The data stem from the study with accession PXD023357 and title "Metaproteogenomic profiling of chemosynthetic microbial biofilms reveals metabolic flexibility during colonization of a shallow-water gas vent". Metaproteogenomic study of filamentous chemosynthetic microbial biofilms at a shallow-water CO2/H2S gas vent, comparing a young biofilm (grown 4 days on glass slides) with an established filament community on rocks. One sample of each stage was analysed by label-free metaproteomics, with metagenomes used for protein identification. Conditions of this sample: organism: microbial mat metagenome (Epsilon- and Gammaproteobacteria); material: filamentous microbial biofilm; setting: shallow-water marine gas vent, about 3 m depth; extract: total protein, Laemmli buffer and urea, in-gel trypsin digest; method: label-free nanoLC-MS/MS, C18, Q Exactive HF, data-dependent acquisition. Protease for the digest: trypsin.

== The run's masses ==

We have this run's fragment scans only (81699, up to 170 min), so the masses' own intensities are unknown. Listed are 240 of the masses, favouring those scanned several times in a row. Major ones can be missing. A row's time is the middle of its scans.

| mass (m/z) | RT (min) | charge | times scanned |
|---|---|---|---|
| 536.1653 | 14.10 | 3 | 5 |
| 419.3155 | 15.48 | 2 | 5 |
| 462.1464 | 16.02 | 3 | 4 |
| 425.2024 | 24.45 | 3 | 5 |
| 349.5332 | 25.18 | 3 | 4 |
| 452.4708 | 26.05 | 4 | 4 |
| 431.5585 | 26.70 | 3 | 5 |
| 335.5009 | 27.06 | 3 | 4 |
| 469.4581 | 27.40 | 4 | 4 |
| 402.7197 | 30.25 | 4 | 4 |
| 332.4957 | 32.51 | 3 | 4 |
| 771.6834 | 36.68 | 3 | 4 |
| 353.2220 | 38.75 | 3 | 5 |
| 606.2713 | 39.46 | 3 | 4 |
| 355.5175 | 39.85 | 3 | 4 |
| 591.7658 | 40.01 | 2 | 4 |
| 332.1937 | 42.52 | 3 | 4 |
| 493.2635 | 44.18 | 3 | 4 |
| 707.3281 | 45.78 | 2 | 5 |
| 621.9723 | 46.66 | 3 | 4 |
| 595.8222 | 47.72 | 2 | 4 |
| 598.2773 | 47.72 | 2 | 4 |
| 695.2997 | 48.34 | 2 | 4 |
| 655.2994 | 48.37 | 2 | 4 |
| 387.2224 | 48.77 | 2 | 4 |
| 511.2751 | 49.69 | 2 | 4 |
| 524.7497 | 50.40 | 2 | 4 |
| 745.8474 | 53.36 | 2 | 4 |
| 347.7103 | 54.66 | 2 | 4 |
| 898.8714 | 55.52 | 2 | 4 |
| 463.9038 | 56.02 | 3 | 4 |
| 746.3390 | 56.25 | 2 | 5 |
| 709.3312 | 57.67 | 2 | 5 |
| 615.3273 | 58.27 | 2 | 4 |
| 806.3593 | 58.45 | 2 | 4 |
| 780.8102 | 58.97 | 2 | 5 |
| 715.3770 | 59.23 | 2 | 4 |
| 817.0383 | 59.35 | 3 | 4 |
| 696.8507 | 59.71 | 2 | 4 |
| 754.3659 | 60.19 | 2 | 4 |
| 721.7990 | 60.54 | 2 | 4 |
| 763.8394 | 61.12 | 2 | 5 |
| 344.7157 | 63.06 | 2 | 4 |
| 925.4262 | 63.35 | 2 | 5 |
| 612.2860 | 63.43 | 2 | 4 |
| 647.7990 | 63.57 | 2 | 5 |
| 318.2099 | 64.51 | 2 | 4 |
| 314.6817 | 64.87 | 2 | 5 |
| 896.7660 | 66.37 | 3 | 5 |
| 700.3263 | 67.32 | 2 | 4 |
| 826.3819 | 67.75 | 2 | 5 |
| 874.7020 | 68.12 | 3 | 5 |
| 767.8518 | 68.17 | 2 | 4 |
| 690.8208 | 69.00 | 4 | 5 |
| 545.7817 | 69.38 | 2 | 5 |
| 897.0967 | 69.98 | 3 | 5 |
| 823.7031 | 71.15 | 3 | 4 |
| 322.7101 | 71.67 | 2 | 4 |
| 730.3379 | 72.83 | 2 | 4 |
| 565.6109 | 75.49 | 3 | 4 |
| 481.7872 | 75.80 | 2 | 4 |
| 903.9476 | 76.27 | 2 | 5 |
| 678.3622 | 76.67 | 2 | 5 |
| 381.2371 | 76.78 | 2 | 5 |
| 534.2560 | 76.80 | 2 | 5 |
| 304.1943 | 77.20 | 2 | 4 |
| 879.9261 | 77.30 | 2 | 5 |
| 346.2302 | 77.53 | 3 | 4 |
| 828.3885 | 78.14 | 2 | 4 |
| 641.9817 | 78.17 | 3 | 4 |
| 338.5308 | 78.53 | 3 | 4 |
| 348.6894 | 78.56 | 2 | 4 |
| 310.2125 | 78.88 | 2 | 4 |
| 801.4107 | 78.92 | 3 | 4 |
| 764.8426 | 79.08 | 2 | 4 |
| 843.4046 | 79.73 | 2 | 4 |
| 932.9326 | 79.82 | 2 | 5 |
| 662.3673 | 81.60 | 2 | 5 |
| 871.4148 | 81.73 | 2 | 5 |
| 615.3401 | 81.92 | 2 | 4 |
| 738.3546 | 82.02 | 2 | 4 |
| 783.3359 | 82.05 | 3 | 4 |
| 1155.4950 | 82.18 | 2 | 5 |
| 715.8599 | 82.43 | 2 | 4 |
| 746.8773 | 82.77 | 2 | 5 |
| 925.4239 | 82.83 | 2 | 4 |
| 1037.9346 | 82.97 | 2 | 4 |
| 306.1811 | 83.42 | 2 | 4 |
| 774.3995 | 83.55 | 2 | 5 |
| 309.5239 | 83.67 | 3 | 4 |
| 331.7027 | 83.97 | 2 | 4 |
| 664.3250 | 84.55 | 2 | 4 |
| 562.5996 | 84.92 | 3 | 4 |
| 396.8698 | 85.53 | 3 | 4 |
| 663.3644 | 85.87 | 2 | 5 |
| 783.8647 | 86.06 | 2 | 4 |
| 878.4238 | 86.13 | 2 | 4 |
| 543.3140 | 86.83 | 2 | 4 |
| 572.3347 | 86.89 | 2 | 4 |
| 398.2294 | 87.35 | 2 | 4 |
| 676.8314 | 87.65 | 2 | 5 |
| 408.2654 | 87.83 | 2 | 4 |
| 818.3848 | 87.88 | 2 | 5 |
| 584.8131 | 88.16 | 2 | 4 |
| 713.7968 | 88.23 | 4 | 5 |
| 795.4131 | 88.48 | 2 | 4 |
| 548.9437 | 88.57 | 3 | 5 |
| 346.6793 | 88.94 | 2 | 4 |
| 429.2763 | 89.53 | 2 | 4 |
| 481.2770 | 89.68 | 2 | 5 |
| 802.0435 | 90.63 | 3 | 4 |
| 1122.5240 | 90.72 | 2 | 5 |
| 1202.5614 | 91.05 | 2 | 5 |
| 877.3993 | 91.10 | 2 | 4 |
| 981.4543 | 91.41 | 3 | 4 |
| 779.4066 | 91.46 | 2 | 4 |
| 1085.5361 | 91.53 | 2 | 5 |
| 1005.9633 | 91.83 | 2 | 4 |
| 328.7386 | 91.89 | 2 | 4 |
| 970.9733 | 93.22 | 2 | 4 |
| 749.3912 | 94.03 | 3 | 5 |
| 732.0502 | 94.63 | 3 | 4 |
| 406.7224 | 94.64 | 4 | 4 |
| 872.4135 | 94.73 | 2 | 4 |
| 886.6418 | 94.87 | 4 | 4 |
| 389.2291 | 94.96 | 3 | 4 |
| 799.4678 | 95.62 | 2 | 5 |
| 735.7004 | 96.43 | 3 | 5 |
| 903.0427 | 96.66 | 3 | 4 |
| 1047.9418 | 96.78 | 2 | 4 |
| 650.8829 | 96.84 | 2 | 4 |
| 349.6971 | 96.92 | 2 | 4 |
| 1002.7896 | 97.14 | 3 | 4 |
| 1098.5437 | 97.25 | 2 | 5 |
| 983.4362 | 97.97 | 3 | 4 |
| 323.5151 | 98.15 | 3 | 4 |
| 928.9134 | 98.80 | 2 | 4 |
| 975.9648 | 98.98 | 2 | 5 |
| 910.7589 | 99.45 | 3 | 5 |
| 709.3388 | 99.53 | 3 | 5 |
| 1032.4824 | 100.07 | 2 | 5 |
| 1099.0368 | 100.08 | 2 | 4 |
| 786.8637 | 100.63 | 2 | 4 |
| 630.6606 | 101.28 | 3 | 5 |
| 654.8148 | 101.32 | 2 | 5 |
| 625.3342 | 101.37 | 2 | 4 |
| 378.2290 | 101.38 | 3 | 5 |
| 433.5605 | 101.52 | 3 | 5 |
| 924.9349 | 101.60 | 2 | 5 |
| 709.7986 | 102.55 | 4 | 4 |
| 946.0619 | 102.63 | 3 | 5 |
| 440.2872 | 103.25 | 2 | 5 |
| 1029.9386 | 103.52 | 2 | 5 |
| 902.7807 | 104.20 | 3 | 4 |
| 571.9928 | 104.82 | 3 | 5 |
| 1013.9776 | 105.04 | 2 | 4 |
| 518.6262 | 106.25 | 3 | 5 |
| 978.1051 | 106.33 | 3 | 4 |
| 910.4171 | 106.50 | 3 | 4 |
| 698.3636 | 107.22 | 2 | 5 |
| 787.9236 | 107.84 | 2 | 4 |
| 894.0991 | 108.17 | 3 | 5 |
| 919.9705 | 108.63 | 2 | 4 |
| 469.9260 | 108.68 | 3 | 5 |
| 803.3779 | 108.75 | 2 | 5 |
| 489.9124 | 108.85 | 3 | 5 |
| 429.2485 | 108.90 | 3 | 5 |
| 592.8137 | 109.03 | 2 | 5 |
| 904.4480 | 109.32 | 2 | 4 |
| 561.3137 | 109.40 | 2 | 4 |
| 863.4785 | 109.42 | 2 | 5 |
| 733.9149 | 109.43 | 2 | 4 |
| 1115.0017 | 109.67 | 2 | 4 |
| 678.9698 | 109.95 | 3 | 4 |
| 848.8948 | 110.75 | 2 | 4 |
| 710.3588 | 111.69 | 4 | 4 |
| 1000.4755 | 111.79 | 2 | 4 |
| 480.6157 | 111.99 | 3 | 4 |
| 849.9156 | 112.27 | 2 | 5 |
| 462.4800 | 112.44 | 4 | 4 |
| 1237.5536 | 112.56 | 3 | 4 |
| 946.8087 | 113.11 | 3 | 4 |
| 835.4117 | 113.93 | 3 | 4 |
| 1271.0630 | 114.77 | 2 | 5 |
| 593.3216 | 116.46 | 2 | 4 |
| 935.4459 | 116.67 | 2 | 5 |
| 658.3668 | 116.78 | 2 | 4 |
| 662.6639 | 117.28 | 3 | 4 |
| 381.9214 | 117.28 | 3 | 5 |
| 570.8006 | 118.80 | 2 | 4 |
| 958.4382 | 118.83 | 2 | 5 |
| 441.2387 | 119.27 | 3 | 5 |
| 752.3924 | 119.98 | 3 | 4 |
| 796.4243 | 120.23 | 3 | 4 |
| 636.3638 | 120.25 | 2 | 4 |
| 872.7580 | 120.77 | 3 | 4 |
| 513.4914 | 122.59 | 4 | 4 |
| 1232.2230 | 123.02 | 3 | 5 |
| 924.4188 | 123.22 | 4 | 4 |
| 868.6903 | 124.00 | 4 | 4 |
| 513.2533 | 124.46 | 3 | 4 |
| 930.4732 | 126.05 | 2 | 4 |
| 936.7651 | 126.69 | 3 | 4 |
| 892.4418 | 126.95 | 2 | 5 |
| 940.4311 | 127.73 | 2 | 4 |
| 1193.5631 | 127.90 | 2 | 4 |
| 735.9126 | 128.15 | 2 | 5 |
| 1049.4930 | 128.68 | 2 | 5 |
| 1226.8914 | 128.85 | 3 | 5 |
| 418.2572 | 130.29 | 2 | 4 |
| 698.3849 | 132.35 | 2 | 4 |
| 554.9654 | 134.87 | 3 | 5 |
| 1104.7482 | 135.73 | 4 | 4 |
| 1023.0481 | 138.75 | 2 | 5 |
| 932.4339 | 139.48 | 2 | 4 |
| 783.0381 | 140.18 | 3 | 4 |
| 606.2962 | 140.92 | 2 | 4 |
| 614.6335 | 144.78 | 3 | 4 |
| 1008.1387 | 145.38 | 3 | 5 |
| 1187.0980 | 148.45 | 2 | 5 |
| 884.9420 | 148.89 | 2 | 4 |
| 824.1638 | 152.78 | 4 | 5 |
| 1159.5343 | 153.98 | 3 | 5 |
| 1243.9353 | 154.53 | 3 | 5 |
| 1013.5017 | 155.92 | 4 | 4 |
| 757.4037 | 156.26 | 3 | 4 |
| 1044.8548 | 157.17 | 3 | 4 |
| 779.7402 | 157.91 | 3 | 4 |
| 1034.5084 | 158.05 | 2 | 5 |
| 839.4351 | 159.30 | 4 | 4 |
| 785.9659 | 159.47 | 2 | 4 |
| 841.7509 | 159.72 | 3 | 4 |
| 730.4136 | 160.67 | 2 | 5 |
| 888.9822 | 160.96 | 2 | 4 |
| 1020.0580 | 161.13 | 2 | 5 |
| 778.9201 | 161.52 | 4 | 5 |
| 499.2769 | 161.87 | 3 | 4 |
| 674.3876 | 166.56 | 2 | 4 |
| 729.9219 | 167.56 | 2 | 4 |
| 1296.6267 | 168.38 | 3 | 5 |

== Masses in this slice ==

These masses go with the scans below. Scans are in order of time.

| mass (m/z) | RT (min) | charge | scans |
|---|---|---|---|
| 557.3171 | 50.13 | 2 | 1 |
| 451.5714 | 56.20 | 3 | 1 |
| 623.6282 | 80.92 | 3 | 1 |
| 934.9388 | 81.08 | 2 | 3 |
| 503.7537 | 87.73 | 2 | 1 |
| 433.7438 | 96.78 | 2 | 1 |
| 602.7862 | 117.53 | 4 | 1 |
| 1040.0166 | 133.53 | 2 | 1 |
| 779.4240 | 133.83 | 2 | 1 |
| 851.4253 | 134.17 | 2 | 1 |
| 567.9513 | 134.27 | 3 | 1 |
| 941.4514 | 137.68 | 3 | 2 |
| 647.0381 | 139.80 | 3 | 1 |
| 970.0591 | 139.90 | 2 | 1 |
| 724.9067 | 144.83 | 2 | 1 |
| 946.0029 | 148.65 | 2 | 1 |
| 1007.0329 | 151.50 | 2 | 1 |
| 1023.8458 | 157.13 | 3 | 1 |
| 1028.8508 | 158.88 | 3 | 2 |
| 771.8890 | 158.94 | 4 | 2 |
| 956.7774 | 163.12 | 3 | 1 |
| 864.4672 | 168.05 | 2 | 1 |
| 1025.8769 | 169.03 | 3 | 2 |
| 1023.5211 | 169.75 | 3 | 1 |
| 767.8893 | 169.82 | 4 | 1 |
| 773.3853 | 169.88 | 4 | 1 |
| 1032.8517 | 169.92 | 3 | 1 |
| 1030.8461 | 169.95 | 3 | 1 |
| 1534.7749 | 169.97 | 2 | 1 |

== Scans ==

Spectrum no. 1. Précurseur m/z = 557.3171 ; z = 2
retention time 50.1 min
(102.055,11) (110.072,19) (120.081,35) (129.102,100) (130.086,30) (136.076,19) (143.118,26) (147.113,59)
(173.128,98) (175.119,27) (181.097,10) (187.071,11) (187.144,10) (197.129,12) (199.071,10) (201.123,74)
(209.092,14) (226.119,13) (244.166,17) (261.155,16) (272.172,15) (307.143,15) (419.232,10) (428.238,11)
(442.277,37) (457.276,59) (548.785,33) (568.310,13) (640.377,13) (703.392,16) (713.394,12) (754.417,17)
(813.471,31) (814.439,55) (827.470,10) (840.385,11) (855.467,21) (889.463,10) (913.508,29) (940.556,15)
Suggested sequence: SLVTQQPVGGK, near certain, 99%
Peak assignments: {"y1-18": 129.102, "y1-17": 130.086, "y1": 147.113, "a2": 173.128, "internal PV": 197.129, "b2": 201.123, "internal QP": 226.119, "y3": 261.155, "y5": 457.276, "y6-17": 568.310, "y7": 713.394, "y8": 814.439, "y9": 913.508}

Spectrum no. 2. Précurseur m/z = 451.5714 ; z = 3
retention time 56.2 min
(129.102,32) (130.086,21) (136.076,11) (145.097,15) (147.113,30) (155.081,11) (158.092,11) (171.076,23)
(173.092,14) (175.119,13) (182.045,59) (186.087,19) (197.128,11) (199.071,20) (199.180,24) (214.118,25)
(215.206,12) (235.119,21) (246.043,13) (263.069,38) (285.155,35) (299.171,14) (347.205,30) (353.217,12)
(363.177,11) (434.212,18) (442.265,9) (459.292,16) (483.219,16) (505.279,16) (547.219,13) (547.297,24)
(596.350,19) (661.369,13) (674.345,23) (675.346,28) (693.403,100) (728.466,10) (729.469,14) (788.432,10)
Suggested sequence: DM[+15.9949]VNAIPHQAIK, near certain, 99%
Peak assignments: {"y1-18": 129.102, "y1-17": 130.086, "y1": 147.113, "b2-64": 199.071, "b2": 263.069, "internal VNA": 285.155, "internal NAI": 299.171, "y6^2+": 347.205, "internal PHQ": 363.177, "internal PHQA": 434.212, "y4-17": 442.265, "y4": 459.292, "b5-64": 483.219, "b5": 547.219, "internal PHQAI": 547.297, "y5": 596.350, "y6": 693.403}

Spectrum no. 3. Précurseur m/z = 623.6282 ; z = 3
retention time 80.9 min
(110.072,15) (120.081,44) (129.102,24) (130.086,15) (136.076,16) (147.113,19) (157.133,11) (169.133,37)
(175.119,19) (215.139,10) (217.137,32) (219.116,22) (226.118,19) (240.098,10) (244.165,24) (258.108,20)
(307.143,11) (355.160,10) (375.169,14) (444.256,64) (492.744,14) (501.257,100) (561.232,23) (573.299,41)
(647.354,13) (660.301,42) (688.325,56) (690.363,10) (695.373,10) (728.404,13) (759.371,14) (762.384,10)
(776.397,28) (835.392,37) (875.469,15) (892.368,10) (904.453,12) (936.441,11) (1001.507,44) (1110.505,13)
Suggested sequence: M[+15.9949]VQGEVVSSTFDEPATR, near certain, 99%
Peak assignments: {"immonium F": 120.081, "y1": 175.119, "a2": 219.116, "b3": 375.169, "y4": 444.256, "b5": 561.232, "y5": 573.299, "b6": 660.301, "y6": 688.325, "b7-64": 695.373, "b7": 759.371, "y7": 835.392, "y8": 936.441, "y10": 1110.505}

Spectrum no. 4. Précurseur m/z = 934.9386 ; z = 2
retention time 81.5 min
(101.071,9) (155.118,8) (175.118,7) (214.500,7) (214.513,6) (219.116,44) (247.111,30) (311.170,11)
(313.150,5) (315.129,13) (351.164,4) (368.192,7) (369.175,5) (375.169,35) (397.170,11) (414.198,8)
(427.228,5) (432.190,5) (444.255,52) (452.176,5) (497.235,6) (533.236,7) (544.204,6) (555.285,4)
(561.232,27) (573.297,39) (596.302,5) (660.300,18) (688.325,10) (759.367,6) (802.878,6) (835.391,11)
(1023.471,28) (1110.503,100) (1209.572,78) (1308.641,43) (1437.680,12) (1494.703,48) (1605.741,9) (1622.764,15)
The same neutral mass as scan 3, at another charge. Shared peaks include that scan's b6, b7, y1, y4, y5, y6, y7 and y10.
Suggested sequence: M[+15.9949]VQGEVVSSTFDEPATR, near certain, 99%
Peak assignments: {"immonium Q": 101.071, "y1": 175.118, "a2": 219.116, "b2": 247.111, "b3-64": 311.170, "internal QGE": 315.129, "b4-64": 368.192, "b3": 375.169, "internal VQGE": 414.198, "y4-17": 427.228, "b4": 432.190, "y4": 444.255, "b5-64": 497.235, "a5": 533.236, "b5-17": 544.204, "y5-18": 555.285, "b5": 561.232, "y5": 573.297, "b6-64": 596.302, "b6": 660.300, "y6": 688.325, "b7": 759.367, "y15-18^2+": 802.878, "y7": 835.391, "y9": 1023.471, "y10": 1110.503, "y11": 1209.572, "y12": 1308.641, "y13": 1437.680, "y14": 1494.703, "y15-17": 1605.741, "y15": 1622.764}

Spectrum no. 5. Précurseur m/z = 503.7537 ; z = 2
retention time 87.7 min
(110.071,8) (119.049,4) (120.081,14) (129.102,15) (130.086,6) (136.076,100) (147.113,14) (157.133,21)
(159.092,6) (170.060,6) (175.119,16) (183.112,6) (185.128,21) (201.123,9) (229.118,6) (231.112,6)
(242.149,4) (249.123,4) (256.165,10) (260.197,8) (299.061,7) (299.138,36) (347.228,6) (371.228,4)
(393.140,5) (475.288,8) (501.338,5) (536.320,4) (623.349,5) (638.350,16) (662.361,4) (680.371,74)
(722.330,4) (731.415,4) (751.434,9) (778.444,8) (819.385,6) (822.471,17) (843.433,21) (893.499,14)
Suggested sequence: YYGSLTFR, very likely, 95%
Peak assignments: {"immonium F": 120.081, "immonium Y": 136.076, "y1": 175.119, "internal SL-18": 183.112, "internal SL": 201.123, "internal TF-18": 231.112, "internal TF": 249.123, "a2": 299.138, "y4": 536.320, "y5": 623.349, "y6-18": 662.361, "y6": 680.371, "y7": 843.433}

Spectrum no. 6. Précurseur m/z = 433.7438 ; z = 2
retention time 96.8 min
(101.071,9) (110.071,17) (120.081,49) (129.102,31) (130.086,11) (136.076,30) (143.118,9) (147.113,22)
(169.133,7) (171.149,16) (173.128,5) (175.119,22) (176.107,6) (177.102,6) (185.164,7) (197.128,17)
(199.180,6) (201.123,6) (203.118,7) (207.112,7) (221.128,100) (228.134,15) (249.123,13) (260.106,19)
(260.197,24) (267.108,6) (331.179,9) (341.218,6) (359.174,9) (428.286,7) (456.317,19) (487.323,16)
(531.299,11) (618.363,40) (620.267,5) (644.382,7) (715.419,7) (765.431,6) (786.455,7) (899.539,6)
Suggested sequence: TFMGAVLK, very likely, 90%
Peak assignments: {"immonium F": 120.081, "y1-18": 129.102, "y1-17": 130.086, "y1": 147.113, "a2": 221.128, "internal GAV": 228.134, "b2": 249.123, "internal MGA": 260.106, "y2": 260.197, "internal GAVL": 341.218, "internal MGAV": 359.174, "y5": 487.323, "y6": 618.363, "y7": 765.431}

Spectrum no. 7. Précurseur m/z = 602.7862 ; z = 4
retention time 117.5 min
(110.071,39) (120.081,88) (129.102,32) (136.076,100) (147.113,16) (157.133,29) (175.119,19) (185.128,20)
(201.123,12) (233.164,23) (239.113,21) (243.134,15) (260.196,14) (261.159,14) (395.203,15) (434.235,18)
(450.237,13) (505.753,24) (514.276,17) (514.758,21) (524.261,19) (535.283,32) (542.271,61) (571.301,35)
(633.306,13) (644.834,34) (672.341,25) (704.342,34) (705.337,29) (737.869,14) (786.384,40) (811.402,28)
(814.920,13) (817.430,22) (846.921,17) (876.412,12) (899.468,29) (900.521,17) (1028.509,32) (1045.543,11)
Suggested sequence: HTVGFYNDGEFLELNHTATSR, toss-up, 50%; else HTVGFYNDGEFIELNHTATSR, toss-up, 50%
Peak assignments, assuming the first: {"immonium H": 110.071, "immonium F": 120.081, "immonium Y": 136.076, "y1": 175.119, "internal TV": 201.123, "internal FL-28": 233.164, "b2": 239.113, "internal LE": 243.134, "internal FL": 261.159, "b4": 395.203, "y4": 434.235, "y8^2+": 450.237, "y9-18^2+": 505.753, "a5": 514.276, "y9^2+": 514.758, "b5-18": 524.261, "y5": 535.283, "b5": 542.271, "y10^2+": 571.301, "y11^2+": 644.834, "y6": 672.341, "b6": 705.337, "y13^2+": 737.869, "y7": 786.384, "y8": 899.468, "y9": 1028.509}

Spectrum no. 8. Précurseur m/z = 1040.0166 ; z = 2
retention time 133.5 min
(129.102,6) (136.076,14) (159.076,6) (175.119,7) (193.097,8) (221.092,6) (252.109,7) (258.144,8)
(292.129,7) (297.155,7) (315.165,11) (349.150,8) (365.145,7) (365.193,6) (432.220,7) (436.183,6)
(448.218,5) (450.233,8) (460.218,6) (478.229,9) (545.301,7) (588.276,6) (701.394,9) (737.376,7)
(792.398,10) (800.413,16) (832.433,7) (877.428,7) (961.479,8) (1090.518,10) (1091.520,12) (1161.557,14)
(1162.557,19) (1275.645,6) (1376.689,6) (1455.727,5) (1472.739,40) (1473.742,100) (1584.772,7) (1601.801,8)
Suggested sequence: SAVGYQPTLAREM[+15.9949]GALQDR, near certain, 99%
Peak assignments: {"immonium Y": 136.076, "b2": 159.076, "y1": 175.119, "internal GY-28": 193.097, "internal GY": 221.092, "b3": 258.144, "internal YQ": 292.129, "b4-18": 297.155, "b4": 315.165, "internal GYQ": 349.150, "internal VGYQ": 448.218, "a5": 450.233, "b5-18": 460.218, "b5": 478.229, "b6-18": 588.276, "y13^2+": 737.376, "y14-18^2+": 792.398, "y9": 1091.520, "y10": 1162.557, "y11": 1275.645, "y12": 1376.689, "y13-18": 1455.727, "y13": 1473.742, "y14-17": 1584.772, "y14": 1601.801}

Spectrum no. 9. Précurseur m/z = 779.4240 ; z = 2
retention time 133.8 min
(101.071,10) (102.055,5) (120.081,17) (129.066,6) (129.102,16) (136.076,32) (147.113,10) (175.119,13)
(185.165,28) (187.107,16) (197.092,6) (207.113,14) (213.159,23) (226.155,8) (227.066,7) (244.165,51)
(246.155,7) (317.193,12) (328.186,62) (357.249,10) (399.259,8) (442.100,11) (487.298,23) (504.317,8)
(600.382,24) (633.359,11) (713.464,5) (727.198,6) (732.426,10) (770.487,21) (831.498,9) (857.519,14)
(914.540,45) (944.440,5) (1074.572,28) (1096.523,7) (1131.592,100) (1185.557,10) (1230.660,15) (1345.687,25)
Suggested sequence: VLDVGC[+57.0215]GSGILGLAAR, near certain, 99%
Peak assignments: {"y1": 175.119, "a2": 185.165, "b2": 213.159, "y2": 246.155, "y3": 317.193, "b3": 328.186, "y5": 487.298, "y6": 600.382, "y7": 713.464, "y8": 770.487, "y9": 857.519, "y10": 914.540, "y11": 1074.572, "y12": 1131.592, "y13": 1230.660, "y14": 1345.687}

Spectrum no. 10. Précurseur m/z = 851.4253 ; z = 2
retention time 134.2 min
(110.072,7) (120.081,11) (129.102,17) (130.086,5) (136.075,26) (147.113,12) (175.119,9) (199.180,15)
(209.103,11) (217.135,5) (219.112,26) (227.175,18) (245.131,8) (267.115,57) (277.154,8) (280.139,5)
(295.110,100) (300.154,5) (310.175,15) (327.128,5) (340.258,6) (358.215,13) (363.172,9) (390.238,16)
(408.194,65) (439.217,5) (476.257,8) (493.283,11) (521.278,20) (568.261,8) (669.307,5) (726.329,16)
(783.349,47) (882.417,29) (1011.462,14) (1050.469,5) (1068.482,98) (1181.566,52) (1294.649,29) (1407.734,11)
Suggested sequence: YMILLGEVGGTEEYK, toss-up, 50%; else YMLLLGEVGGTEEYK, toss-up, 50%
Peak assignments, assuming the first: {"y1-18": 129.102, "y1-17": 130.086, "immonium Y": 136.075, "y1": 147.113, "internal IL-28": 199.180, "internal MI-28": 217.135, "internal IL": 227.175, "internal MI": 245.131, "a2": 267.115, "b2": 295.110, "internal LGE": 300.154, "y2": 310.175, "internal ILL": 340.258, "internal MIL": 358.215, "b3": 408.194, "y3": 439.217, "a4": 493.283, "b4": 521.278, "y4": 568.261, "y5": 669.307, "y6": 726.329, "y7": 783.349, "y8": 882.417, "y9": 1011.462, "y10-18": 1050.469, "y10": 1068.482, "y11": 1181.566, "y12": 1294.649, "y13": 1407.734}

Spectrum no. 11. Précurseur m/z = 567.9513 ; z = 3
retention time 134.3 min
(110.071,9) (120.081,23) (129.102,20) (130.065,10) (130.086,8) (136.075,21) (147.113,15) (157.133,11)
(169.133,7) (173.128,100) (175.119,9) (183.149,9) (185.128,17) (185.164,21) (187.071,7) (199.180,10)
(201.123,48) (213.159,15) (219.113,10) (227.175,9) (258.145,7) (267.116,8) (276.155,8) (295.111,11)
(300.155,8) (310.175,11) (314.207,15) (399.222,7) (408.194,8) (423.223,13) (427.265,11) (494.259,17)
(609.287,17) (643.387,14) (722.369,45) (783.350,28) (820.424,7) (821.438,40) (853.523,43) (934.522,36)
Suggested sequence: YMILLGEVGGTEEYK, toss-up, 45%; else YMLLLGEVGGTEEYK, toss-up, 45%
Peak assignments, assuming the first: {"y1-18": 129.102, "y1-17": 130.086, "immonium Y": 136.075, "y1": 147.113, "a2": 267.116, "b2": 295.111, "y2": 310.175, "b3": 408.194, "y7": 783.350, "b7": 820.424}

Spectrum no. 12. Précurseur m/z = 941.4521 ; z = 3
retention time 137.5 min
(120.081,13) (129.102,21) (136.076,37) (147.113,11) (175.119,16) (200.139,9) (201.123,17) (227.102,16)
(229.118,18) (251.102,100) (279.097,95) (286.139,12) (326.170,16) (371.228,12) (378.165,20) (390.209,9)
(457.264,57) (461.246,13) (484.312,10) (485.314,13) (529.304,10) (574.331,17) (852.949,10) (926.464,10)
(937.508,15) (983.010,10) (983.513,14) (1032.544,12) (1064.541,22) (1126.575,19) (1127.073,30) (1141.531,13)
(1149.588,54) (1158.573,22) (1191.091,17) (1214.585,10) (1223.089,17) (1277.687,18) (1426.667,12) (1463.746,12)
Suggested sequence: DYVEGMYLMLQADKADT[+27.9949]YLLATNR, toss-up, 40%
Peak assignments: {"immonium Y": 136.076, "y1": 175.119, "internal KA": 200.139, "internal VE-28": 201.123, "internal VE": 229.118, "a2": 251.102, "b2": 279.097, "internal VEG": 286.139, "b3": 378.165, "y3": 390.209, "y4": 461.246, "y5": 574.331, "y16^2+": 926.464, "y17^2+": 983.010, "y17^2+ iso1": 983.513, "y18^2+": 1064.541, "y20^2+": 1158.573, "y21-17^2+": 1214.585, "y21^2+": 1223.089}

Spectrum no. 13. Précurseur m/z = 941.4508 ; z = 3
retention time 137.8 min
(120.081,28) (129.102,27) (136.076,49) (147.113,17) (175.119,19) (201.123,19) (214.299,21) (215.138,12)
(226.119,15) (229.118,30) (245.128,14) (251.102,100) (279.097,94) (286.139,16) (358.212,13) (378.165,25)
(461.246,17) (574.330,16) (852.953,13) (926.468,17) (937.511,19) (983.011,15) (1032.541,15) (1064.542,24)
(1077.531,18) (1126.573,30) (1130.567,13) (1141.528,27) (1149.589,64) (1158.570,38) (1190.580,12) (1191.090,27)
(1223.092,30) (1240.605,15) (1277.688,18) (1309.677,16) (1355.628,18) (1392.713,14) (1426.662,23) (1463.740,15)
Suggested sequence: DYVEGMYLMLQADKADT[+27.9949]YLLATNR, toss-up, 40%
Peak assignments: {"immonium Y": 136.076, "y1": 175.119, "internal VE-28": 201.123, "internal VE": 229.118, "a2": 251.102, "b2": 279.097, "internal VEG": 286.139, "b3": 378.165, "y4": 461.246, "y5": 574.330, "y16^2+": 926.468, "y17^2+": 983.011, "y18^2+": 1064.542, "y20^2+": 1158.570, "y21^2+": 1223.092}

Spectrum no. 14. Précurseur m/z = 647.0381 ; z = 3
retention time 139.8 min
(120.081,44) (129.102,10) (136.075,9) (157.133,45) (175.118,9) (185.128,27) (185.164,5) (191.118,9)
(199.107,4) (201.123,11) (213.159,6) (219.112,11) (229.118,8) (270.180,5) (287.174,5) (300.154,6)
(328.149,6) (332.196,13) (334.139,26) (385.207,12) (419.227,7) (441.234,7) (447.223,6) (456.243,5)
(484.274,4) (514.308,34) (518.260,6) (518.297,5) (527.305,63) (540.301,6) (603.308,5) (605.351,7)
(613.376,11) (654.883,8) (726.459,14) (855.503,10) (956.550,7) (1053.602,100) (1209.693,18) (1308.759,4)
Suggested sequence: AIFADIVGVPTELVPNKR, near certain, 99%
Peak assignments: {"immonium F": 120.081, "a2": 157.133, "y1": 175.118, "b2": 185.128, "internal IV-28": 185.164, "internal FA-28": 191.118, "internal PT": 199.107, "internal DI-28": 201.123, "internal IV": 213.159, "internal FA": 219.112, "internal DI": 229.118, "internal IVG": 270.180, "internal ADI": 300.154, "internal PTE": 328.149, "b3": 332.196, "internal FAD": 334.139, "internal DIVG": 385.207, "internal PTEL": 441.234, "internal IFAD": 447.223, "y4": 514.308, "b5": 518.260, "y9-18^2+": 518.297, "y9^2+": 527.305, "internal PTELV": 540.301, "y11^2+": 605.351, "y5": 613.376, "y12^2+": 654.883, "y6": 726.459, "y7": 855.503, "y8": 956.550, "y9": 1053.602, "y11": 1209.693, "y12": 1308.759}

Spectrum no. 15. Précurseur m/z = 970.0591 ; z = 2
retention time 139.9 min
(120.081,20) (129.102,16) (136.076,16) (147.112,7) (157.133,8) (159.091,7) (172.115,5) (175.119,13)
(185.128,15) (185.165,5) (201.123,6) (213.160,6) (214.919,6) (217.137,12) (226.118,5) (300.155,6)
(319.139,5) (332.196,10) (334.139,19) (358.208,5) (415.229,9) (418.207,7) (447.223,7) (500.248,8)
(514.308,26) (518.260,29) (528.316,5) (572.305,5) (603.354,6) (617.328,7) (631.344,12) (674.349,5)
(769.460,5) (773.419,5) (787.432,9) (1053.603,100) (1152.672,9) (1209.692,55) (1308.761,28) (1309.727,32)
Same neutral mass as scan 14, at another charge and at about the same time. Recurring here: scan 14's b2, b3, b5, y1, y4, y9, y11 and y12.
Suggested sequence: AIFADIVGVPTELVPNKR, near certain, 99%
Peak assignments: {"immonium F": 120.081, "a2": 157.133, "y1": 175.119, "b2": 185.128, "internal IV-28": 185.165, "internal IV": 213.160, "internal ADI": 300.155, "b3": 332.196, "internal FAD": 334.139, "internal IFAD": 447.223, "b5-18": 500.248, "y4": 514.308, "b5": 518.260, "b6": 631.344, "b8": 787.432, "y9": 1053.603, "y10": 1152.672, "y11": 1209.692, "y12": 1308.761}

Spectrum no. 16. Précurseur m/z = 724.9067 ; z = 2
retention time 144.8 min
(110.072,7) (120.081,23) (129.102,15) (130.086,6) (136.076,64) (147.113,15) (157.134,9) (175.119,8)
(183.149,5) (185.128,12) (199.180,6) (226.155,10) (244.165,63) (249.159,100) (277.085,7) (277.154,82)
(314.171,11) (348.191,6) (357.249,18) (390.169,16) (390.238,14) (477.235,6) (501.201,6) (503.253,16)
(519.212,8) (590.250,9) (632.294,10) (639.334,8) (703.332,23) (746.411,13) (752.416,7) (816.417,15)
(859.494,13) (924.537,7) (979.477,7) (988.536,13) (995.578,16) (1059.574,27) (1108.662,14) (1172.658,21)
Suggested sequence: IYLAEIM[+15.9949]EIIPK, near certain, 99%
Peak assignments: {"y1-18": 129.102, "y1-17": 130.086, "immonium Y": 136.076, "y1": 147.113, "internal LA-28": 157.134, "internal LA": 185.128, "y2-18": 226.155, "y2": 244.165, "a2": 249.159, "internal M[+15.9949]E": 277.085, "b2": 277.154, "internal LAE": 314.171, "internal YLA": 348.191, "y3": 357.249, "internal EIM[+15.9949]": 390.169, "b3": 390.238, "internal YLAE": 477.235, "internal IM[+15.9949]EI": 503.253, "internal EIM[+15.9949]E": 519.212, "y6": 746.411, "y7": 859.494, "y8-64": 924.537, "b8": 979.477, "y8": 988.536, "y9-64": 995.578, "y9": 1059.574, "y10-64": 1108.662, "y10": 1172.658}

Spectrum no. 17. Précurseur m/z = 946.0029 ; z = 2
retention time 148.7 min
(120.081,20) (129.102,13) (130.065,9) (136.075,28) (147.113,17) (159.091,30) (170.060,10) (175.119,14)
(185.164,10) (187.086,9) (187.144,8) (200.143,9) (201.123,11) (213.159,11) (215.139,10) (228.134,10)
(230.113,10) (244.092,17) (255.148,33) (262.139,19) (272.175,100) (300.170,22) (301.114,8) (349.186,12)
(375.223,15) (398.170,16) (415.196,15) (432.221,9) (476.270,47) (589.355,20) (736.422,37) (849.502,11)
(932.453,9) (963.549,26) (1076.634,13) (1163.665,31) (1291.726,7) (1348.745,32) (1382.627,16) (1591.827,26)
Suggested sequence: WIDQGQSLNIFITLDK, likely, 80%; else WLDQGQSLNIFITLDK, long shot, 15%
Peak assignments, assuming the first: {"immonium F": 120.081, "y1-18": 129.102, "y1": 147.113, "immonium W": 159.091, "internal IT-28": 187.144, "internal SL": 201.123, "internal IT": 215.139, "internal LN": 228.134, "internal DQ": 244.092, "y2": 262.139, "a2": 272.175, "b2": 300.170, "internal DQG": 301.114, "y3": 375.223, "b3": 415.196, "y4": 476.270, "y5": 589.355, "y6": 736.422, "y7": 849.502, "y8": 963.549, "y9": 1076.634, "y10": 1163.665, "y11": 1291.726, "y12": 1348.745, "y14": 1591.827}

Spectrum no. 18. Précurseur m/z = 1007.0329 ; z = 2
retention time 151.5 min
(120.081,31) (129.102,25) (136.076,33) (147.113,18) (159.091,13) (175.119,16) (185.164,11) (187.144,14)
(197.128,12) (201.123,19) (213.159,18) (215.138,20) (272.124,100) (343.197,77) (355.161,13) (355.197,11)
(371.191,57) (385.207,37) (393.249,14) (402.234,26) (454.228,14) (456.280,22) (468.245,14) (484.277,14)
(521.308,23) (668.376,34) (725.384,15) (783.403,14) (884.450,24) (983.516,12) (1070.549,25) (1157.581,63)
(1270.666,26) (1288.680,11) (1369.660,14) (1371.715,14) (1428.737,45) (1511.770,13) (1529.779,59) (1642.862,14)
Suggested sequence: VGDIITGTVSSVTDFGAFVK, near certain, 99%
Peak assignments: {"immonium F": 120.081, "a2": 129.102, "y1": 147.113, "internal IT-28": 187.144, "internal IT-18": 197.128, "internal TV": 201.123, "internal IT": 215.138, "b3": 272.124, "b4": 385.207, "y3": 393.249, "y5": 521.308, "y6": 668.376, "y7": 783.403, "y8": 884.450, "y9": 983.516, "y10": 1070.549, "y11": 1157.581}

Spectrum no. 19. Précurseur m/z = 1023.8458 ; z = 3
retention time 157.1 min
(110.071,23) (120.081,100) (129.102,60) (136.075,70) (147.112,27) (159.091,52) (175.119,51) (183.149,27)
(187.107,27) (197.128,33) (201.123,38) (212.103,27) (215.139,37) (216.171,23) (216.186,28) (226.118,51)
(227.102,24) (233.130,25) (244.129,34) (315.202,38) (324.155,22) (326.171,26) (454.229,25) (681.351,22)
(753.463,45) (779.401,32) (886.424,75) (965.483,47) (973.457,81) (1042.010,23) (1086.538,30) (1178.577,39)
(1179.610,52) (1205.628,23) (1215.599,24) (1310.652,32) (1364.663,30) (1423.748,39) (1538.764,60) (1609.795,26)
Suggested sequence: VSGVSGNLSSVGSDTLAN[+0.9840]LMTLWAEEFKR, very likely, 90%
Peak assignments: {"immonium F": 120.081, "immonium W": 159.091, "y1": 175.119, "b2": 187.107, "internal TL-18": 197.128, "internal LS": 201.123, "internal TL": 215.139, "b3-18": 226.118, "b3": 244.129, "y6": 779.401, "y7": 965.483, "y18^2+": 1042.010, "y21^2+": 1178.577, "y9": 1179.610, "y10": 1310.652, "y11": 1423.748, "y12": 1538.764, "y13": 1609.795}

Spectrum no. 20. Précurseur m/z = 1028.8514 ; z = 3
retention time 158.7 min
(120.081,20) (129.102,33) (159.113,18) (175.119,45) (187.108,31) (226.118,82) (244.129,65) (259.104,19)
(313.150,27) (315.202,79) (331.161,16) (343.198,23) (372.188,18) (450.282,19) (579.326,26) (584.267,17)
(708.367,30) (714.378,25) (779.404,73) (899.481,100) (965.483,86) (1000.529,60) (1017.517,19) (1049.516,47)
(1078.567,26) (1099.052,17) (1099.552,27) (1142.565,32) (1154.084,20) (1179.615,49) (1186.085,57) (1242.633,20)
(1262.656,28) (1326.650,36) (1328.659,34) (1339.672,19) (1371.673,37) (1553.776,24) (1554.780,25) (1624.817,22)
Compared with scan 19, the neutral mass is about 15.02 Da heavier. The peaks in common include that scan's b2, b3, y1, y6, y7 and y9. Moved by the same mass, divided by the ion's charge: scan 19's y12 to 1553.776, y13 to 1624.817, y18^2+ to 1049.516, y21^2+ to 1186.085.
Suggested sequence: VSGVSGNLSSVGSDTLANLM[+15.9949]TLWAEEFKR, near certain, 99%
Peak assignments: {"immonium F": 120.081, "a2": 159.113, "y1": 175.119, "b2": 187.108, "b3-18": 226.118, "b3": 244.129, "internal SGN": 259.104, "a4": 315.202, "internal SGVS": 331.161, "b4": 343.198, "internal SGNL": 372.188, "y3": 450.282, "y4": 579.326, "b7-17": 584.267, "y5": 708.367, "b8": 714.378, "y6": 779.404, "y7": 965.483, "y18-64^2+": 1017.517, "y18^2+": 1049.516, "y8": 1078.567, "y19^2+": 1099.052, "y19^2+ iso1": 1099.552, "y20^2+": 1142.565, "y21-64^2+": 1154.084, "y9": 1179.615, "y21^2+": 1186.085, "y22^2+": 1242.633, "y10-64": 1262.656, "y10": 1326.650, "y25-64^2+": 1339.672, "y25^2+": 1371.673, "y12": 1553.776, "y12 iso1": 1554.780, "y13": 1624.817}

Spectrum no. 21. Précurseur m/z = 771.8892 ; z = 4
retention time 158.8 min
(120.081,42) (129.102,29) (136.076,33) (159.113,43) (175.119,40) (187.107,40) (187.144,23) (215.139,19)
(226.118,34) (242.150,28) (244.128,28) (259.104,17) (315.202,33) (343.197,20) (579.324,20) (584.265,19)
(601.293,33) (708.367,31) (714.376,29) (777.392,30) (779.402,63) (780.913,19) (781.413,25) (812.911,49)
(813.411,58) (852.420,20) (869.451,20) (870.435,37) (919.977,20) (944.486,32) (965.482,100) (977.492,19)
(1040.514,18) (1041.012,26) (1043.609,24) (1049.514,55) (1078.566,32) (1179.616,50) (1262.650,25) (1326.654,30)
Same neutral mass as scan 20, in a different charge state and at about the same time. The peaks in common include scan 20's y4, y5, y6, y7, y8, y9, y10 and y18^2+.
Suggested sequence: VSGVSGNLSSVGSDTLANLM[+15.9949]TLWAEEFKR, near certain, 99%
Peak assignments: {"immonium F": 120.081, "a2": 159.113, "y1": 175.119, "b2": 187.107, "internal TL-28": 187.144, "internal TL": 215.139, "b3-18": 226.118, "b3": 244.128, "internal SGN": 259.104, "a4": 315.202, "b4": 343.197, "y4": 579.324, "b7-17": 584.265, "b7": 601.293, "y5": 708.367, "b8": 714.376, "y12^2+": 777.392, "y6": 779.402, "y13-64^2+": 780.913, "y13-64^2+ iso1": 781.413, "y13^2+": 812.911, "y13^2+ iso1": 813.411, "y14^2+": 869.451, "b10-18": 870.435, "y15^2+": 919.977, "y7": 965.482, "y16^2+": 977.492, "y18-18^2+": 1040.514, "y18-17^2+": 1041.012, "y18^2+": 1049.514, "y8": 1078.566, "y9": 1179.616, "y10-64": 1262.650, "y10": 1326.654}

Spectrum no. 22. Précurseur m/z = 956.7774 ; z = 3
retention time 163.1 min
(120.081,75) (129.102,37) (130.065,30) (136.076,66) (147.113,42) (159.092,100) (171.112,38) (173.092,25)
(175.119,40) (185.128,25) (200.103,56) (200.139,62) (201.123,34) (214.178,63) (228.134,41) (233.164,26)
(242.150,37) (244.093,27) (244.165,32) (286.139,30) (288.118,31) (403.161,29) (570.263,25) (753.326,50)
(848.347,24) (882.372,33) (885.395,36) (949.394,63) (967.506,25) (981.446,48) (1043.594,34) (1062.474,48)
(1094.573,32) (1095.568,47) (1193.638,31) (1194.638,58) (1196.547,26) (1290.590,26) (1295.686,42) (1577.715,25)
Suggested sequence: VAAESSTGTWTTVWTDLLTDM[+15.9949]EFYK, very likely, 90%
Peak assignments: {"immonium F": 120.081, "y1-18": 129.102, "immonium Y": 136.076, "y1": 147.113, "immonium W": 159.092, "b2": 171.112, "b3": 242.150, "internal AES": 288.118, "internal WTD": 403.161, "y6": 848.347, "y7-64": 885.395, "y7": 949.394, "y8": 1062.474, "y10": 1290.590, "y12": 1577.715}

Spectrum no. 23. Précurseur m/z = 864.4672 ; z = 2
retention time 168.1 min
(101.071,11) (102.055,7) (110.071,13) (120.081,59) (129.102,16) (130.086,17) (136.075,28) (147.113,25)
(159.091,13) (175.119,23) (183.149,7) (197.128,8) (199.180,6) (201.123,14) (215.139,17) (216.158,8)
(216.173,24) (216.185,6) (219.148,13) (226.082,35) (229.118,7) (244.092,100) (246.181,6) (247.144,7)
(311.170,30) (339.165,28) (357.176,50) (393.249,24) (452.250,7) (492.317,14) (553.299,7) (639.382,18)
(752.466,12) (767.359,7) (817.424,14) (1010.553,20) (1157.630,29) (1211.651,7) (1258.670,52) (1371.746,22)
Suggested sequence: ENLLTFEELFVFVK, near certain, 99%
Peak assignments: {"a1": 102.055, "immonium F": 120.081, "y1-18": 129.102, "y1-17": 130.086, "y1": 147.113, "internal LT-18": 197.128, "internal LT": 215.139, "internal FV-28": 219.148, "b2-18": 226.082, "b2": 244.092, "y2": 246.181, "internal FV": 247.144, "b3-18": 339.165, "b3": 357.176, "y3": 393.249, "b4-18": 452.250, "y4": 492.317, "b5-18": 553.299, "y5": 639.382, "y6": 752.466, "y8": 1010.553, "y9": 1157.630, "y10": 1258.670, "y11": 1371.746}

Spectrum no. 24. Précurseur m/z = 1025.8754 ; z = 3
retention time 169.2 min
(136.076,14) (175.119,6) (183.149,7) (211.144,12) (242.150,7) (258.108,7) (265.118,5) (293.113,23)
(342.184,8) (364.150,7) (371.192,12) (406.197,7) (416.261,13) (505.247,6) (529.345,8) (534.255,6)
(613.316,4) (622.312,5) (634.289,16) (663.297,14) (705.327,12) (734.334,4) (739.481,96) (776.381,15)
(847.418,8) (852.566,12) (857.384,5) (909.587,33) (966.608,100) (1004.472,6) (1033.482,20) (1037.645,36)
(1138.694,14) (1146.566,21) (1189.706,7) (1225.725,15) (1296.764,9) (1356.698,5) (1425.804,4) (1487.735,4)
Suggested sequence: no confident match

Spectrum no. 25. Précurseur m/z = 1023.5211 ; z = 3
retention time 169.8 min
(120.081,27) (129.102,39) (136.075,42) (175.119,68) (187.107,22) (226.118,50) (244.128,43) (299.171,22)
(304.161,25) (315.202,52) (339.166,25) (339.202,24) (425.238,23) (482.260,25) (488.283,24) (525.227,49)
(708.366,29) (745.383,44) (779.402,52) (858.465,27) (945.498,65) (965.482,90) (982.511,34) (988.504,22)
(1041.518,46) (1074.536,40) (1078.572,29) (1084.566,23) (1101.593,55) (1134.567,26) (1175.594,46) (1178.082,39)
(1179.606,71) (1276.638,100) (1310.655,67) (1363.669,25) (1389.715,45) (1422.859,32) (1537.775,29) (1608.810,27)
Compared with scan 19, the neutral mass is about 0.97 Da lighter. The peaks in common include scan 19's b2, b3, y1, y6, y7, y9 and y10. Shifted by that mass, divided by the ion's charge: scan 19's y12 to 1537.775, y13 to 1608.810, y18^2+ to 1041.518, y21^2+ to 1178.082.
Suggested sequence: VSGVSGNLSSVGSDTLANLMTLWAEEFKR, near certain, 99%
Peak assignments: {"immonium F": 120.081, "y1": 175.119, "b2": 187.107, "b3-18": 226.118, "b3": 244.128, "internal LAN": 299.171, "y5": 708.366, "y6": 779.402, "y7": 965.482, "y18^2+": 1041.518, "y8": 1078.572, "y20^2+": 1134.567, "y21^2+": 1178.082, "y9": 1179.606, "y10": 1310.655, "y25^2+": 1363.669, "y12": 1537.775, "y13": 1608.810}

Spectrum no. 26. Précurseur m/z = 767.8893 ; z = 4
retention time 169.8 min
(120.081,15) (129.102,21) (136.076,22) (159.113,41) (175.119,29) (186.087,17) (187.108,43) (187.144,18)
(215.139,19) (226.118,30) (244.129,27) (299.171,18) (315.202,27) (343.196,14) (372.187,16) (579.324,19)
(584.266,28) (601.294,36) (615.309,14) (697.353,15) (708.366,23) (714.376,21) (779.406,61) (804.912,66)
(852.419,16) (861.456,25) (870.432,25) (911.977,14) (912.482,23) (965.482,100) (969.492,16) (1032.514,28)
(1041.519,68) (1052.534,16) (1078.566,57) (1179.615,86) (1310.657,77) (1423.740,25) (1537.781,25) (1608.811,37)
Same neutral mass as scan 25, at another charge and at about the same time. Recurring here: that scan's y6, y7, y8, y9, y10, y12, y13 and y18^2+.
Suggested sequence: VSGVSGNLSSVGSDTLANLMTLWAEEFKR, near certain, 99%
Peak assignments: {"immonium F": 120.081, "a2": 159.113, "y1": 175.119, "internal AN": 186.087, "b2": 187.108, "internal TL-28": 187.144, "internal TL": 215.139, "b3-18": 226.118, "b3": 244.129, "internal LAN": 299.171, "a4": 315.202, "b4": 343.196, "internal SGNL": 372.187, "y4": 579.324, "b7-17": 584.266, "b7": 601.294, "b8-17": 697.353, "y5": 708.366, "b8": 714.376, "y6": 779.406, "y13^2+": 804.912, "y14^2+": 861.456, "b10-18": 870.432, "y15^2+": 911.977, "y15^2+ iso1": 912.482, "y7": 965.482, "y16^2+": 969.492, "y18-18^2+": 1032.514, "y18^2+": 1041.519, "y8": 1078.566, "y9": 1179.615, "y10": 1310.657, "y11": 1423.740, "y12": 1537.781, "y13": 1608.811}

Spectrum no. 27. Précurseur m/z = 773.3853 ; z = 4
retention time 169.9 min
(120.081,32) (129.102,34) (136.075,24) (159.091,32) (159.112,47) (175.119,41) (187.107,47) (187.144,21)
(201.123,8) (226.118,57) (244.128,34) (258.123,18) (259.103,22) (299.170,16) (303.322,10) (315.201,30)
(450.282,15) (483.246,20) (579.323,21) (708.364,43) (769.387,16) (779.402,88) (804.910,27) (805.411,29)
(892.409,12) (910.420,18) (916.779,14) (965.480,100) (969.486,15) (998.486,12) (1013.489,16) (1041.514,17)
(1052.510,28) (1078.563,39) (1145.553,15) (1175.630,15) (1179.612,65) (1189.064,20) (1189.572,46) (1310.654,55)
Against scan 25, this peptide measures about 21.97 Da heavier. Shared peaks include that scan's b3, y1, y5, y6, y7, y8, y9 and y10. Moved by the same mass, divided by the ion's charge: that scan's y18^2+ to 1052.510, y20^2+ to 1145.553, y21^2+ to 1189.064.
Suggested sequence: VSGVSGNLSSVGSDTLANLMTLWAEEFKR plus a sodium ion in place of a proton (+21.982 Da), site not determined, very likely, 90%
Peak assignments: {"immonium F": 120.081, "immonium W": 159.091, "a2": 159.112, "y1": 175.119, "b2": 187.107, "internal LS": 201.123, "b3-18": 226.118, "b3": 244.128, "internal WA": 258.123, "internal SGN": 259.103, "internal LAN": 299.170, "y3": 450.282, "y7^2+": 483.246, "y4": 579.323, "y5": 708.364, "y12^2+": 769.387, "y6": 779.402, "y13^2+": 804.910, "y13^2+ iso1": 805.411, "y25^3+": 916.779, "y7": 965.480, "b11-18": 969.486, "y18^2+": 1052.510, "y8": 1078.563, "y20^2+": 1145.553, "y9": 1179.612, "y21^2+": 1189.064, "y21^2+ iso1": 1189.572, "y10": 1310.654}

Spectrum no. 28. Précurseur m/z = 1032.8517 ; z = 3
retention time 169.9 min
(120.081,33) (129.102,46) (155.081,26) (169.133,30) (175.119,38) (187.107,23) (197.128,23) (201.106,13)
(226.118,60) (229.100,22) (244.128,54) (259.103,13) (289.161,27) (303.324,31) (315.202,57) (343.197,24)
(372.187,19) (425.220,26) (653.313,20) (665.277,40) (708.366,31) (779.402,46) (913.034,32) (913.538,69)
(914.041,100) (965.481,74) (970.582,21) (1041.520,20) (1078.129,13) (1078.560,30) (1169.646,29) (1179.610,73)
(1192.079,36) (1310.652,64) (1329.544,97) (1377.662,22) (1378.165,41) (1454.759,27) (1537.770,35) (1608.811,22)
Suggested sequence: VSGVSGNLSS[+27.9949]VGSDTLANLMTLWAEEFKR, toss-up, 40%; else VSGVSGNLS[+27.9949]SVGSDTLANLMTLWAEEFKR, toss-up, 40%
Peak assignments, assuming the first: {"immonium F": 120.081, "y1": 175.119, "b2": 187.107, "b3-18": 226.118, "b3": 244.128, "internal SGN": 259.103, "a4": 315.202, "b4": 343.197, "internal SGNL": 372.187, "y5": 708.366, "y6": 779.402, "y7": 965.481, "y18^2+": 1041.520, "y8": 1078.560, "y9": 1179.610, "y21^2+": 1192.079, "y10": 1310.652, "y25^2+": 1377.662, "y25^2+ iso1": 1378.165, "y12": 1537.770, "y13": 1608.811}

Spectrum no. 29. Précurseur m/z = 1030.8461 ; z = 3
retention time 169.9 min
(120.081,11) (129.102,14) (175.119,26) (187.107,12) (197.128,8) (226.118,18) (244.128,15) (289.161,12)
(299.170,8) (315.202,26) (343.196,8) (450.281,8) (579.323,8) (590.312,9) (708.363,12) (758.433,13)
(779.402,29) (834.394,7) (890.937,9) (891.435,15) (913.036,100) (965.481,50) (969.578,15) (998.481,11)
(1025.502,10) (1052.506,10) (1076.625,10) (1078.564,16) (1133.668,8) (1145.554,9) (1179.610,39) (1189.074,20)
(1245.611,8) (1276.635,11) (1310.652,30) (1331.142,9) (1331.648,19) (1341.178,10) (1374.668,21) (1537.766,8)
The same neutral mass as scan 27, at another charge and at about the same time. The peaks in common include scan 27's y6, y7, y8, y9, y10, y18^2+, y20^2+ and y21^2+.
Suggested sequence: VSGVSGNLSSVGSDTLANLMTLWAEEFKR with a sodium ion in place of a proton (+21.982 Da) (unlocalised), very likely, 90%
Peak assignments: {"immonium F": 120.081, "y1": 175.119, "b2": 187.107, "b3-18": 226.118, "b3": 244.128, "internal LAN": 299.170, "a4": 315.202, "b4": 343.196, "y3": 450.281, "y4": 579.323, "y9^2+": 590.312, "y5": 708.363, "y6": 779.402, "y7": 965.481, "y18^2+": 1052.506, "y8": 1078.564, "y20^2+": 1145.554, "y9": 1179.610, "y21^2+": 1189.074, "y22^2+": 1245.611, "y10": 1310.652, "y24^2+": 1331.142, "y24^2+ iso1": 1331.648, "y25^2+": 1374.668, "y12": 1537.766}

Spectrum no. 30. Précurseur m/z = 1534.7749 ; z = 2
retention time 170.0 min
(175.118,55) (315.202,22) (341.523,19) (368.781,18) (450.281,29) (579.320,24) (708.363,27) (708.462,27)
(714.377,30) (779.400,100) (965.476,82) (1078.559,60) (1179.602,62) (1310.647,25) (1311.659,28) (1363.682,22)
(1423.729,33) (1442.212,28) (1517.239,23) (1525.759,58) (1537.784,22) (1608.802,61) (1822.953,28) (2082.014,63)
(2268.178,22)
Same neutral mass as scan 25, in a different charge state and at about the same time. Shared peaks include that scan's y6, y7, y8, y9, y10, y12, y13 and y25^2+.
Suggested sequence: VSGVSGNLSSVGSDTLANLMTLWAEEFKR, near certain, 99%
Peak assignments: {"y1": 175.118, "y3": 450.281, "y4": 579.320, "y5": 708.363, "b8": 714.377, "y6": 779.400, "y7": 965.476, "y8": 1078.559, "y9": 1179.602, "y10": 1310.647, "y24-17^2+": 1311.659, "y25^2+": 1363.682, "y11": 1423.729, "p-18^2+": 1525.759, "y12": 1537.784, "y13": 1608.802, "y15": 1822.953, "y18": 2082.014}

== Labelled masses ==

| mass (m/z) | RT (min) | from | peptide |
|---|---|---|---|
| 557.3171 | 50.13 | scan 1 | SLVTQQPVGGK |
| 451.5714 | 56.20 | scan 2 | DM[+15.9949]VNAIPHQAIK |
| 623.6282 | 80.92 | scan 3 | M[+15.9949]VQGEVVSSTFDEPATR |
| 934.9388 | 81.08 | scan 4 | M[+15.9949]VQGEVVSSTFDEPATR |
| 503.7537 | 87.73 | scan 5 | YYGSLTFR |
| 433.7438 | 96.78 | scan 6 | TFMGAVLK |
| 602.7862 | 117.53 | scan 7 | HTVGFYNDGEFLELNHTATSR (I or L uncertain) |
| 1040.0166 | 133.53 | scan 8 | SAVGYQPTLAREM[+15.9949]GALQDR |
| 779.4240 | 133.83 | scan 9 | VLDVGC[+57.0215]GSGILGLAAR |
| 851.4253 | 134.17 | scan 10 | YMILLGEVGGTEEYK (I or L uncertain) |
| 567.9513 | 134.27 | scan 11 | YMILLGEVGGTEEYK (I or L uncertain) |
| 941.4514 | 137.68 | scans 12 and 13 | DYVEGMYLMLQADKADT[+27.9949]YLLATNR (only a guess) |
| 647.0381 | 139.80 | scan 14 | AIFADIVGVPTELVPNKR |
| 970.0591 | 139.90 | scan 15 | AIFADIVGVPTELVPNKR |
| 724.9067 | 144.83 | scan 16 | IYLAEIM[+15.9949]EIIPK |
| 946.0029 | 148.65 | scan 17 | WIDQGQSLNIFITLDK (I or L uncertain) |
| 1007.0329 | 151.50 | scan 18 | VGDIITGTVSSVTDFGAFVK |
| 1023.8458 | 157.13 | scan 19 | VSGVSGNLSSVGSDTLAN[+0.9840]LMTLWAEEFKR |
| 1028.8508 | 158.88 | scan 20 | VSGVSGNLSSVGSDTLANLM[+15.9949]TLWAEEFKR |
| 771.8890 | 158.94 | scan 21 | VSGVSGNLSSVGSDTLANLM[+15.9949]TLWAEEFKR |
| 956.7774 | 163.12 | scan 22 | VAAESSTGTWTTVWTDLLTDM[+15.9949]EFYK |
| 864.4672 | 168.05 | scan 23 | ENLLTFEELFVFVK |
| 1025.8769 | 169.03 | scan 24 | unlabelled |
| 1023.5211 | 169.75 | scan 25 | VSGVSGNLSSVGSDTLANLMTLWAEEFKR |
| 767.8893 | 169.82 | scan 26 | VSGVSGNLSSVGSDTLANLMTLWAEEFKR |
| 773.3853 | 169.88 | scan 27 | VSGVSGNLSSVGSDTLANLMTLWAEEFKR plus a sodium ion in place of a proton (+21.982 Da), site not determined |
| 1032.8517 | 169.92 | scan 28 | VSGVSGNLSS[+27.9949]VGSDTLANLMTLWAEEFKR (site uncertain) |
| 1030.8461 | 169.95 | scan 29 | VSGVSGNLSSVGSDTLANLMTLWAEEFKR + a sodium ion in place of a proton (+21.982 Da) (site open) |
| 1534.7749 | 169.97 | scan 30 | VSGVSGNLSSVGSDTLANLMTLWAEEFKR |